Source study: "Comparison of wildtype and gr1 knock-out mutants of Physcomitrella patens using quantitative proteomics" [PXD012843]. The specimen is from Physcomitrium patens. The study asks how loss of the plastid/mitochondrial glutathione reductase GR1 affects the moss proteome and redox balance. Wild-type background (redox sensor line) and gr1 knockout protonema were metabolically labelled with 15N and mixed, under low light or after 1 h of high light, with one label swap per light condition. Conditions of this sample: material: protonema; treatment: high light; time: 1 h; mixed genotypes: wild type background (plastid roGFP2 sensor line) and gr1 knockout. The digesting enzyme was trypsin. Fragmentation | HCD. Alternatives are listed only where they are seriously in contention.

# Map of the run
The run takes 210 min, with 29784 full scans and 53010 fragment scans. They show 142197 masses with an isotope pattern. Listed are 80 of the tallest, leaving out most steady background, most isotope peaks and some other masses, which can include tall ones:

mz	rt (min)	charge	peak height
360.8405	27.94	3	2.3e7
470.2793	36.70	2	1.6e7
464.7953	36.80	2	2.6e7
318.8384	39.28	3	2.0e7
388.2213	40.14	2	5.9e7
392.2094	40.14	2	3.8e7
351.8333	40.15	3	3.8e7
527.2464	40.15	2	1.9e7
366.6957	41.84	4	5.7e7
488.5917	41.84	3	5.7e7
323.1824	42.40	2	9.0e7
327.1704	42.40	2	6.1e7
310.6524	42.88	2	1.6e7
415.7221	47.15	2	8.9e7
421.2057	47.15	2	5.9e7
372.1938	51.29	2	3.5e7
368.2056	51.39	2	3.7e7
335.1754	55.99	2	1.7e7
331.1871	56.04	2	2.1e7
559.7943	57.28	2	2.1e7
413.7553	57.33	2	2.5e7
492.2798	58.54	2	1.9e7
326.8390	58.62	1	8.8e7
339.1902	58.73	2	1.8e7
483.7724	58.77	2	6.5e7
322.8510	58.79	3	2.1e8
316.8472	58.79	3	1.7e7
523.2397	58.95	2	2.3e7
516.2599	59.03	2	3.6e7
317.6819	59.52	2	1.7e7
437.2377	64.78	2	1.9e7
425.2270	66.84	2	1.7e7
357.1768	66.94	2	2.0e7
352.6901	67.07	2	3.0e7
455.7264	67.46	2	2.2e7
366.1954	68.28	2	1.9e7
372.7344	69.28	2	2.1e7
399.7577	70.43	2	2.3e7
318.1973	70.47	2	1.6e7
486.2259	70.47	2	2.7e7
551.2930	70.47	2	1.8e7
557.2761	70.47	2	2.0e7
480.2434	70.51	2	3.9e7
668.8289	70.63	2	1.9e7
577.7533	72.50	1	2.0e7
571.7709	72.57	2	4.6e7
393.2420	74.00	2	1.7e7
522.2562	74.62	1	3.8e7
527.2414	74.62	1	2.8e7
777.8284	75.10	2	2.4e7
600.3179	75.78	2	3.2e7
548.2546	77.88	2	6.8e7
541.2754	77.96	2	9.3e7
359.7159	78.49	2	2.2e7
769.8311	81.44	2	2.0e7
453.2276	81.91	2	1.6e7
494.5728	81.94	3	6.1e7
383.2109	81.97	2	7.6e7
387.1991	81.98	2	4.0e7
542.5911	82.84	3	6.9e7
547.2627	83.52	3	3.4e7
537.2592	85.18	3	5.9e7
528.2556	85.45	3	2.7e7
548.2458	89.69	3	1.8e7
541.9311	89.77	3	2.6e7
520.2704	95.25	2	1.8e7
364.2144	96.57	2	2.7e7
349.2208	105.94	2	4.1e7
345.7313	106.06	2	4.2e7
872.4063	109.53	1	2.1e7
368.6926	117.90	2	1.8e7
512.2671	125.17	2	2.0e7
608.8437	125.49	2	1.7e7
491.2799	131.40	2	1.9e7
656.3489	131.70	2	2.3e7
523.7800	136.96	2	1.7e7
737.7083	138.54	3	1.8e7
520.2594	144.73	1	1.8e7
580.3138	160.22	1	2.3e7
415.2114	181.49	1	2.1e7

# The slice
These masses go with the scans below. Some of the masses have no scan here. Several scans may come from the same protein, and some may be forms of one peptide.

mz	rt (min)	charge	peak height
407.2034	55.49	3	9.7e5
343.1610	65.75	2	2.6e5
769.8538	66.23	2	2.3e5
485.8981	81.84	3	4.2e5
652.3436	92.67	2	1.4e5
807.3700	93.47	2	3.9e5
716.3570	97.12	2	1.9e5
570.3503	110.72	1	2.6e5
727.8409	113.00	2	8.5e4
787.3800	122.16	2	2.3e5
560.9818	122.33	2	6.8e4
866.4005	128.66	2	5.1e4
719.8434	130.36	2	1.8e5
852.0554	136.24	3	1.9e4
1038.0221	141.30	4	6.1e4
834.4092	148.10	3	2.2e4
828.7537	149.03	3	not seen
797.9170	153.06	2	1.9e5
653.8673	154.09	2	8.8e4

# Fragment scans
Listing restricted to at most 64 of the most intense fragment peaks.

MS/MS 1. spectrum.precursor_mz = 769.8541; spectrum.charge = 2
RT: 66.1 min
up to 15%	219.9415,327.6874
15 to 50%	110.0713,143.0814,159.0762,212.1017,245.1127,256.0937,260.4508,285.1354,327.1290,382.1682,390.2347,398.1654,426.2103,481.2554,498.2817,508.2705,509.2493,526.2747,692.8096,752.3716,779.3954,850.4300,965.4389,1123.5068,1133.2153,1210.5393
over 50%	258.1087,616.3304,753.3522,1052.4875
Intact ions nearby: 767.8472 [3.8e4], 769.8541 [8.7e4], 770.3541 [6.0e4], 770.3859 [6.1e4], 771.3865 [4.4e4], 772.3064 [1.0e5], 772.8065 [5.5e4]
Peak annotations: 390.2347 -> y4; 616.3304 -> y6; 779.3954 -> y7; 850.4300 -> y8; 1052.4875 -> y10; 143.0814 -> b2; 258.1087 -> b3; 398.1654 -> b5-H2O; 159.0762 -> int(AS)
Candidates, best first:
1) AADASASDAYPEGSVK - confident, 99%

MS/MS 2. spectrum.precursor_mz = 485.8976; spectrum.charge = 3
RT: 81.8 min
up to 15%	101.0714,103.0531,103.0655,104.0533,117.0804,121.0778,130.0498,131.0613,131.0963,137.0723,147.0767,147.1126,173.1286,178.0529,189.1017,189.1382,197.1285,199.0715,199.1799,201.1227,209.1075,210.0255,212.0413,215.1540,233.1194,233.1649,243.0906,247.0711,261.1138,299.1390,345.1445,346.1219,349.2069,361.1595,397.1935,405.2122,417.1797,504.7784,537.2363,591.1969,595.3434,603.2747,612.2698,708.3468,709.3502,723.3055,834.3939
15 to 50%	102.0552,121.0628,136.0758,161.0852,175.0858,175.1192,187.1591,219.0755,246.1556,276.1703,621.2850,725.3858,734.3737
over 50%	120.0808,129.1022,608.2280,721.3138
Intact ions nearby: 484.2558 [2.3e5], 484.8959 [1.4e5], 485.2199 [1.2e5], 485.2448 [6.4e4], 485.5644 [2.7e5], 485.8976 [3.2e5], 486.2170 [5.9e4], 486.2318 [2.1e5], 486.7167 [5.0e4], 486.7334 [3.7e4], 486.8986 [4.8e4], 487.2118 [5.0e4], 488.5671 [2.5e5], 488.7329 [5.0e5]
Peak annotations: -
Candidates, best first: no peptide assigned

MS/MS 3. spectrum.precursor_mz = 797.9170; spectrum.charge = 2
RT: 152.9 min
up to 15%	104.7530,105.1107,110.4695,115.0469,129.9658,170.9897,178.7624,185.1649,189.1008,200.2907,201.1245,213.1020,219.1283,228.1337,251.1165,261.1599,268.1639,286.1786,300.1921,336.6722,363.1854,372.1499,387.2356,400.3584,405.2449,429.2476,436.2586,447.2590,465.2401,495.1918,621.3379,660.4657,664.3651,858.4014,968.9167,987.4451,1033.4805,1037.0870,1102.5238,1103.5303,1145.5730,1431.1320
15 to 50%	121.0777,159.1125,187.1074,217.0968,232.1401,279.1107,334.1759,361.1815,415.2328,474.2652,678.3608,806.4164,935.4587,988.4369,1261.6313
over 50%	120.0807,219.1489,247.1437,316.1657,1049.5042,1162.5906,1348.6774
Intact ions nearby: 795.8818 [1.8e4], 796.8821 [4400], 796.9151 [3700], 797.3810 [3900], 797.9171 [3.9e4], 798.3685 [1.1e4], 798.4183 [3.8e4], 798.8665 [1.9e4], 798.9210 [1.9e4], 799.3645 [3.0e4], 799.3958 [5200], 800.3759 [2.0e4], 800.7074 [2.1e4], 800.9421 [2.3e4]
Peak annotations: 232.1401 -> y2; 361.1815 -> y3; 474.2652 -> y4; 621.3379 -> y5; 678.3608 -> y6; 806.4164 -> y7; 935.4587 -> y8; 1049.5042 -> y9; 1162.5906 -> y10; 1261.6313 -> y11; 1348.6774 -> y12; 247.1437 -> b2; 334.1759 -> b3; 1145.5730 -> y10-NH3; 316.1657 -> b3-H2O; 415.2328 -> b4-H2O; 1103.5303 -> b10-H2O; 219.1489 -> a2; 159.1125 -> int(VS-CO); 187.1074 -> int(VS); 228.1337 -> int(LN); 261.1599 -> int(FL); 268.1639 -> int(VSV-H2O); 286.1786 -> int(VSV); 300.1921 -> int(SVL); 372.1499 -> int(NEQ); 120.0807 -> imm. F
Candidates, best first:
1) FVSVLNEQGFLEGR - confident, 99%

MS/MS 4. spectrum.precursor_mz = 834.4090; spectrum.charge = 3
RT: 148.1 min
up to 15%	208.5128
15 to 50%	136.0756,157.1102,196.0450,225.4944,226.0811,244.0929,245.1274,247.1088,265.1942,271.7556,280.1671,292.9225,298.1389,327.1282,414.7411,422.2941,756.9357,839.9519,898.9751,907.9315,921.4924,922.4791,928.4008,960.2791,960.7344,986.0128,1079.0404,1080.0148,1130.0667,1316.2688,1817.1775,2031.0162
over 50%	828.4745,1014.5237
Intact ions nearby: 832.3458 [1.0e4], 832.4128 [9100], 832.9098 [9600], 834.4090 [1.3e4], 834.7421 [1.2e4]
Peak annotations: 828.4745 -> y8; 414.7411 -> y8²⁺; 839.9519 -> y16²⁺; 921.4924 -> y17²⁺; 986.0128 -> y18²⁺; 1014.5237 -> y19²⁺; 1079.0404 -> y20²⁺; 244.0929 -> b2; 226.0811 -> b2-H2O; 327.1282 -> b3-H2O; 136.0756 -> imm. Y
Candidates, best first:
1) ENTEGEYSGLEHEVVPGVVESLK - probable, 90%

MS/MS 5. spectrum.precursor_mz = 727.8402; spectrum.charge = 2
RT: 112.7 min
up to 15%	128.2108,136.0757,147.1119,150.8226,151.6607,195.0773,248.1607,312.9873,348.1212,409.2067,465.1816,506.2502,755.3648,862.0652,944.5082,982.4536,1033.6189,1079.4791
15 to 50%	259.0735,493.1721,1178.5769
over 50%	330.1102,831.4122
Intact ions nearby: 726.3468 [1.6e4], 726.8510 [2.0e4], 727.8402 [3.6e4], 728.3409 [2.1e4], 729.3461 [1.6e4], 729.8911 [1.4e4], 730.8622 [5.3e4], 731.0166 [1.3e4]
Peak annotations: 147.1119 -> y1; 248.1607 -> y2; 506.2502 -> y4; 831.4122 -> y7; 944.5082 -> y8; 1178.5769 -> y10; 348.1212 -> b3; 259.0735 -> b2-H2O; 330.1102 -> b3-H2O; 493.1721 -> b4-H2O; 136.0757 -> imm. Y
Candidates, best first:
1) EM[Oxidation]AYIPLDEETK - confident, 99%

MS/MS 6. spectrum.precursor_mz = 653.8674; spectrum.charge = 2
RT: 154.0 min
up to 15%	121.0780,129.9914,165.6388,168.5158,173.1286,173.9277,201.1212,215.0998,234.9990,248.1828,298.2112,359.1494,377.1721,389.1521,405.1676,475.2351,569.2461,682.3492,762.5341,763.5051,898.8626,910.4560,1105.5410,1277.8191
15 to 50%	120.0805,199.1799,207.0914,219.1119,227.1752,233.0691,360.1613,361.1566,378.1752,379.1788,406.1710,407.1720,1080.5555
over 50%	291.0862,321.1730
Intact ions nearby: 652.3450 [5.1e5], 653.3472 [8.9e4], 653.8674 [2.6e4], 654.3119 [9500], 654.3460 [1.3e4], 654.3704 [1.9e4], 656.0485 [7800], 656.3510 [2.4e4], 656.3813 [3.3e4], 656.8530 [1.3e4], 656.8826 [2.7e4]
Peak annotations: 569.2461 -> y5; 682.3492 -> y6; 910.4560 -> y8; 1080.5555 -> y10; 227.1752 -> b2; 298.2112 -> b3; 199.1799 -> a2
Candidates, best first:
1) ILAVDLIYDSGK - probable, 90%

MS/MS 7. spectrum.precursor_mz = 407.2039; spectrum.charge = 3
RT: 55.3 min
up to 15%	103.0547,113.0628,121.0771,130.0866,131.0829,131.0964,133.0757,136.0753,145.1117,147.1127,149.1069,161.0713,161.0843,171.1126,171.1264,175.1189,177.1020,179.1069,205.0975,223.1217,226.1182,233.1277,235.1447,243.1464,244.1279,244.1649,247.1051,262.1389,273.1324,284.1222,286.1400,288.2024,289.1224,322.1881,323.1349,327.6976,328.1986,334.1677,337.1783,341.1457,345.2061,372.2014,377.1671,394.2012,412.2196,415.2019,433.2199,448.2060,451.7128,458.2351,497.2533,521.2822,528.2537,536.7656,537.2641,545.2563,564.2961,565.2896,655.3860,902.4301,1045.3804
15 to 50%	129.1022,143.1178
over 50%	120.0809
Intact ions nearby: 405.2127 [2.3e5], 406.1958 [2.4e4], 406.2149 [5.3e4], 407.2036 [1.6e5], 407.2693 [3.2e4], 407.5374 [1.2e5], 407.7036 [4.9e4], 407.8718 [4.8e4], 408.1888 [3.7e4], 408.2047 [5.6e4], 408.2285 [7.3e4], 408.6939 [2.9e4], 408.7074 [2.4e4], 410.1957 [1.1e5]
Peak annotations: 262.1389 -> y2; 377.1671 -> y3; 448.2060 -> y4; 545.2563 -> y5; 273.1324 -> y5²⁺; 337.1783 -> y6²⁺; 394.2012 -> y7²⁺; 902.4301 -> y8; 451.7128 -> y8²⁺; 536.7656 -> y10²⁺; 205.0975 -> b2; 244.1279 -> y2-H2O; 528.2537 -> y10-NH3²⁺; 415.2019 -> b4-H2O; 177.1020 -> a2; 143.1178 -> int(GL-CO); 171.1126 -> int(GL); 243.1464 -> int(NK); 284.1222 -> int(PAD); 286.1400 -> int(GLD); 412.2196 -> int(KPAD); 120.0809 -> imm. F; 537.2641 -> y10²⁺ iso1
Candidates, best first:
1) FGLDNKPADKD - confident, 99%

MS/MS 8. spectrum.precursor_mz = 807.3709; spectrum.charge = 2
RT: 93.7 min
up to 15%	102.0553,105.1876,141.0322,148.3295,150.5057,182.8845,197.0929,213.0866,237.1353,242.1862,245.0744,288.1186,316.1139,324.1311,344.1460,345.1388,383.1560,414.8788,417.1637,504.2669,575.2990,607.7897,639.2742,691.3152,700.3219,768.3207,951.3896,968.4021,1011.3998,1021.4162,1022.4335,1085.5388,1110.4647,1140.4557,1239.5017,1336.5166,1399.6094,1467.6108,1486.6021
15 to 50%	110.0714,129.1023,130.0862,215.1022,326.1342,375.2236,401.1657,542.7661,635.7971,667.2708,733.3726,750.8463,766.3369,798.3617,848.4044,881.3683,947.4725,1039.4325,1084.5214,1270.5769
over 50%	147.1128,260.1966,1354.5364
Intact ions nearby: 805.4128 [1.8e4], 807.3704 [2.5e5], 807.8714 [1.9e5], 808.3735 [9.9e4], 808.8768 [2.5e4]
Peak annotations: 147.1128 -> y1; 260.1966 -> y2; 375.2236 -> y3; 504.2669 -> y4; 575.2990 -> y5; 733.3726 -> y7; 848.4044 -> y8; 947.4725 -> y9; 1084.5214 -> y10; 542.7661 -> y10²⁺; 1270.5769 -> y12; 635.7971 -> y12²⁺; 1399.6094 -> y13; 700.3219 -> y13²⁺; 750.8463 -> y14²⁺; 215.1022 -> b2; 344.1460 -> b3; 401.1657 -> b4; 667.2708 -> b6; 766.3369 -> b7; 881.3683 -> b8; 968.4021 -> b9; 1039.4325 -> b10; 1110.4647 -> b11; 1239.5017 -> b12; 1354.5364 -> b13; 1467.6108 -> b14; 129.1023 -> y1-H2O; 130.0862 -> y1-NH3; 242.1862 -> y2-H2O; 691.3152 -> y13-H2O²⁺; 197.0929 -> b2-H2O; 326.1342 -> b3-H2O; 383.1560 -> b4-H2O; 1021.4162 -> b10-H2O; 1336.5166 -> b13-H2O; 639.2742 -> a6; 798.3617 -> precursor-H2O²⁺; 237.1353 -> int(HV); 245.0744 -> int(ED); 288.1186 -> int(TEG); 316.1139 -> int(EGE); 324.1311 -> int(GEH); 345.1388 -> int(DSAA); 417.1637 -> int(TEGE); 102.0553 -> imm. E; 110.0714 -> imm. H
Candidates, best first:
1) [Acetyl]-ATEGEHVDSAAEDLK - confident, 99%

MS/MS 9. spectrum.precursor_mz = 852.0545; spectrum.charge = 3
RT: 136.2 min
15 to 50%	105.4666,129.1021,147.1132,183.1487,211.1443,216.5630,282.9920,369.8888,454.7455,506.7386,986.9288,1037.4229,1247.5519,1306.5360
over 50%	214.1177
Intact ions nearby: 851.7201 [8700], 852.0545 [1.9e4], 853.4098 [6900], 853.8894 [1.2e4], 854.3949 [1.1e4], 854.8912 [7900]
Peak annotations: 147.1132 -> y1; 1037.4229 -> y9; 1247.5519 -> y11; 214.1177 -> b2; 129.1021 -> y1-H2O; 183.1487 -> int(PI-CO); 211.1443 -> int(PI)
Candidates, best first:
1) VNVDYDTHSFGAPIMNC[Carbamidomethyl]DEAVAK at M+1 - possible, 60%

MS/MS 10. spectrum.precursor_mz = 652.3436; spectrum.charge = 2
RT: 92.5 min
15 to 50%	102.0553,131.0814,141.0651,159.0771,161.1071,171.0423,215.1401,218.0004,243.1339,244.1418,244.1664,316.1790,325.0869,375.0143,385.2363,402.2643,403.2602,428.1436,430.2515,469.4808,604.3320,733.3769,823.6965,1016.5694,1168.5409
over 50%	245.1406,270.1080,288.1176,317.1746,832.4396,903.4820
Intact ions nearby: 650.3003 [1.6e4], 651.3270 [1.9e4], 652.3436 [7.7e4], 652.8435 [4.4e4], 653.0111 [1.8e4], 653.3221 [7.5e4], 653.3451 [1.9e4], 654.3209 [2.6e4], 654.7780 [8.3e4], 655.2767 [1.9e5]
Peak annotations: 604.3320 -> y5; 733.3769 -> y6; 832.4396 -> y7; 903.4820 -> y8; 1016.5694 -> y9; 159.0771 -> b2; 288.1176 -> b3; 141.0651 -> b2-H2O; 270.1080 -> b3-H2O; 131.0814 -> a2; 215.1401 -> int(TL); 243.1339 -> int(EL); 102.0553 -> imm. E
Candidates, best first:
1) ASELAVEDQTLK - confident, 99%

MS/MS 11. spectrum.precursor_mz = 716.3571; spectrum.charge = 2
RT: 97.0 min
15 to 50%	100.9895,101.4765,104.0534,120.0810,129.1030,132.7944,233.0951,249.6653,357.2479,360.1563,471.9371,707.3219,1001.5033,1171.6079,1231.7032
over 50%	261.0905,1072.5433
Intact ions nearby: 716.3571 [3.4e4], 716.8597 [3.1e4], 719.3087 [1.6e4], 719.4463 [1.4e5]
Peak annotations: 357.2479 -> y3; 1001.5033 -> y9; 1072.5433 -> y10; 1171.6079 -> y11; 261.0905 -> b2; 360.1563 -> b3; 129.1030 -> y1-H2O; 233.0951 -> a2; 104.0534 -> imm. M
Candidates, best first:
1) MEVATEEPSTPIK - probable, 90%

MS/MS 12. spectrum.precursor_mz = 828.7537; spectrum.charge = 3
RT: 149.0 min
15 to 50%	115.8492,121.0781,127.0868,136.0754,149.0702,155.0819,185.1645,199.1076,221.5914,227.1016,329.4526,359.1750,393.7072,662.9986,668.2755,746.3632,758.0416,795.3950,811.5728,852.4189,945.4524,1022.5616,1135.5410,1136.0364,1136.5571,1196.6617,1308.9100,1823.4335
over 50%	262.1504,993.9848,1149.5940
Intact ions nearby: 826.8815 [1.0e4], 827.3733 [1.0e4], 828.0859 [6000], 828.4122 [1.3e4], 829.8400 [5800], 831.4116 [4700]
Peak annotations: 262.1504 -> y2; 795.3950 -> y14²⁺; 852.4189 -> y15²⁺; 945.4524 -> y16²⁺; 993.9848 -> y17²⁺; 1135.5410 -> y20²⁺; 185.1645 -> a2; 136.0754 -> imm. Y; 1136.0364 -> y20²⁺ iso1
Candidates, best first:
1) VLGPEPWNVAYVEPSVRPDDSR at M+2 - probable, 90%

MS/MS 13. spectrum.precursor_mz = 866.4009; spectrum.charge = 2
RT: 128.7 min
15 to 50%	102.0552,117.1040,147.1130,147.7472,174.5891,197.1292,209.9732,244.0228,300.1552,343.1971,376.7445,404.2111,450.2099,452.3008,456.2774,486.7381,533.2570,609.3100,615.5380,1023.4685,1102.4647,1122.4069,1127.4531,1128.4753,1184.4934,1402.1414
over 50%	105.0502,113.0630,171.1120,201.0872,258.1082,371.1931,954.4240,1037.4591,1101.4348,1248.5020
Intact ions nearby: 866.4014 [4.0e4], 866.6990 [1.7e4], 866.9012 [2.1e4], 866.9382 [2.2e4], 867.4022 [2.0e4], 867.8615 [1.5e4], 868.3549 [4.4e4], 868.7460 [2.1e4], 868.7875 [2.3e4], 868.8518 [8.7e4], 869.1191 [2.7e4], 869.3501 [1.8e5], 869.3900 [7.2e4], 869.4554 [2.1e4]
Peak annotations: 147.1130 -> y1; 404.2111 -> y4; 533.2570 -> y5; 954.4240 -> y9; 1101.4348 -> y10; 1248.5020 -> y11; 171.1120 -> b2; 300.1552 -> b3; 371.1931 -> b4; 1037.4591 -> y10-CH4SO; 343.1971 -> a4; 258.1082 -> int(GEA); 102.0552 -> imm. E
Candidates, best first:
1) LGEALFM[Oxidation]SGNYEGAEK - confident, 99%

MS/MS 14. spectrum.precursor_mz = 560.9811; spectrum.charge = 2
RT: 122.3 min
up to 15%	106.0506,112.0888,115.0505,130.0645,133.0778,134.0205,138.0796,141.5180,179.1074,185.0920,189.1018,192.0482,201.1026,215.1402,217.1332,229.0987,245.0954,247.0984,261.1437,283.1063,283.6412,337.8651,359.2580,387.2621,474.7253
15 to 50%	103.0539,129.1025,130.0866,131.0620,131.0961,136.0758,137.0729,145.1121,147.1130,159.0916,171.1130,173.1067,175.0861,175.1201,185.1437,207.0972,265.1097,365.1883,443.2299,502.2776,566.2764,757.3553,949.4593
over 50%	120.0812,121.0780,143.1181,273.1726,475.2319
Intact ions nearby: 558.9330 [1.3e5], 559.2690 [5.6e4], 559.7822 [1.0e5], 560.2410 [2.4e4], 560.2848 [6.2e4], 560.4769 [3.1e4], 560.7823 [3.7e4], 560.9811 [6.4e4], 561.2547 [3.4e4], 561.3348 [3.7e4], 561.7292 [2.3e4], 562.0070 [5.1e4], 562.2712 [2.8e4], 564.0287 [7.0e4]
Peak annotations: -
Candidates, best first: no reliable match

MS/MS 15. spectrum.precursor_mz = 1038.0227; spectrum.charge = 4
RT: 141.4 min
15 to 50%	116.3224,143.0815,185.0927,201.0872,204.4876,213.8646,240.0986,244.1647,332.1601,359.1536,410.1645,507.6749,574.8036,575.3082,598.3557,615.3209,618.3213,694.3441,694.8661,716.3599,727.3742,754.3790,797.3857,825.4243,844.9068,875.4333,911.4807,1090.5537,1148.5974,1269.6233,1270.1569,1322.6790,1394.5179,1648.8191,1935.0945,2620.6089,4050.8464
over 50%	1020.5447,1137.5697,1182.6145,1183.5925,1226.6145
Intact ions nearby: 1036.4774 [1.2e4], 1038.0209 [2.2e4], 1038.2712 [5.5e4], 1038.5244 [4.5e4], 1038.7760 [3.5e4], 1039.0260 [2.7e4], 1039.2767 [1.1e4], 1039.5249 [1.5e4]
Peak annotations: 244.1647 -> y2; 598.3557 -> y5; 911.4807 -> y8; 1137.5697 -> y10; 1648.8191 -> y15; 875.4333 -> y16²⁺; 1090.5537 -> y20²⁺; 727.3742 -> y20³⁺; 1182.6145 -> y22²⁺; 1269.6233 -> y24²⁺; 143.0815 -> b2; 1020.5447 -> b10; 1148.5974 -> b11; 574.8036 -> b11²⁺; 618.3213 -> b12²⁺; 1322.6790 -> b13; 754.3790 -> b15-NH3²⁺; 797.3857 -> b16-H2O²⁺; 185.0927 -> int(SP); 201.0872 -> int(AE); 332.1601 -> int(PYA); 359.1536 -> int(SSSP); 575.3082 -> b11²⁺ iso1
Candidates, best first:
1) AAAENITHVLQSSTTSSSPSPYAVTPAETLPEPSEPEKPK - probable, 90%

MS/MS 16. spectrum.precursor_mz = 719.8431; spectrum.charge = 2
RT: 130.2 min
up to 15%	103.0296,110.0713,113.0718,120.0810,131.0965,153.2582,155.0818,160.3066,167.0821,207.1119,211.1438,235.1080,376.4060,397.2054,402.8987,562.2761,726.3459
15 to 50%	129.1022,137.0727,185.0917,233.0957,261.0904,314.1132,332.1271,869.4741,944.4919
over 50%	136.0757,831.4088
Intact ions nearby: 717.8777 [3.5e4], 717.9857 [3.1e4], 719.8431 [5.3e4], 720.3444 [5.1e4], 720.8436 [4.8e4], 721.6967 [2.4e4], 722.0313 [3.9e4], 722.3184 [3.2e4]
Compared with scan 5, the neutral mass is about 15.99 Da lighter. The peaks in common include that scan's y7 and y8. Shifted by that mass: scan 5's b3 to 332.1271.
Peak annotations: 831.4088 -> y7; 944.4919 -> y8; 261.0904 -> b2; 332.1271 -> b3; 129.1022 -> y1-H2O; 314.1132 -> b3-H2O; 233.0957 -> a2; 207.1119 -> int(AY-CO); 211.1438 -> int(IP); 235.1080 -> int(AY); 136.0757 -> imm. Y
Candidates, best first:
1) EMAYIPLDEETK - probable, 90%

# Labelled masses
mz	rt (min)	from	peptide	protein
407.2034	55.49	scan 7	FGLDNKPADKD	inorganic diphosphatase (A0A2K1KKI7)
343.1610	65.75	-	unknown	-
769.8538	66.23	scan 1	AADASASDAYPEGSVK	Sugar phosphate transporter domain-containing protein (A0A2K1JQU0)
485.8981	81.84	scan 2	unknown	-
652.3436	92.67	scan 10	ASELAVEDQTLK	Metallo-beta-lactamase domain-containing protein (A0A2K1KVU8)
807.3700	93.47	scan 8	[Acetyl]-ATEGEHVDSAAEDLK	Uncharacterized protein (A9TQB2)
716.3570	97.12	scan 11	MEVATEEPSTPIK	inorganic diphosphatase (A0A2K1KKI7)
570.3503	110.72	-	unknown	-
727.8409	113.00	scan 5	EM[Oxidation]AYIPLDEETK	ADP,ATP carrier protein (A0A2K1KEY8)
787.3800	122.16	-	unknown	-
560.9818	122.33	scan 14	unknown	-
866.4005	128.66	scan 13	LGEALFM[Oxidation]SGNYEGAEK	Metallo-beta-lactamase domain-containing protein (A0A2K1KVU8)
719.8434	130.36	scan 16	EMAYIPLDEETK	ADP,ATP carrier protein (A0A2K1KEY8)
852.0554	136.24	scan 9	VNVDYDTHSFGAPIMNC[Carbamidomethyl]DEAVAK at M+1 (uncertain)	Aldehyde oxidase (A0A2K1KK97), if the peptide is right
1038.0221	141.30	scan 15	AAAENITHVLQSSTTSSSPSPYAVTPAETLPEPSEPEKPK	Uncharacterized protein (A9TQB2)
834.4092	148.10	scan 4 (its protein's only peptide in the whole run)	ENTEGEYSGLEHEVVPGVVESLK	Isopropylmalate dehydrogenase-like domain-containing protein (A0A2K1K7V9) (rests on one peptide)
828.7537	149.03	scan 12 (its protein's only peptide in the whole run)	VLGPEPWNVAYVEPSVRPDDSR at M+2	glycine--tRNA ligase (A0A2K1LC06) (rests on one peptide)
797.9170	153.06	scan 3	FVSVLNEQGFLEGR	ADP,ATP carrier protein (A0A2K1KEY8)
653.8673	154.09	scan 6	ILAVDLIYDSGK	Aldehyde oxidase (A0A2K1KK97)

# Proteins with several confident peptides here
- Scans 3, 5 and 16: 2 peptides of ADP,ATP carrier protein (LOC112283995, A0A2K1KEY8). These scans cover residues 527-538 and 638-651 of its 711 residues.
- Scans 7 and 11: 2 peptides of inorganic diphosphatase (LOC112282889, A0A2K1KKI7). These scans cover residues 124-136 and 266-276 of its 305 residues.
- Scans 8 and 15: 2 peptides of Uncharacterized protein (LOC112281545, A9TQB2). These scans cover residues 2-16 and 154-193 of its 196 residues.
- Scans 10 and 13: 2 peptides of Metallo-beta-lactamase domain-containing protein (LOC112279898, A0A2K1KVU8). These scans cover residues 80-95 and 100-111 of its 373 residues.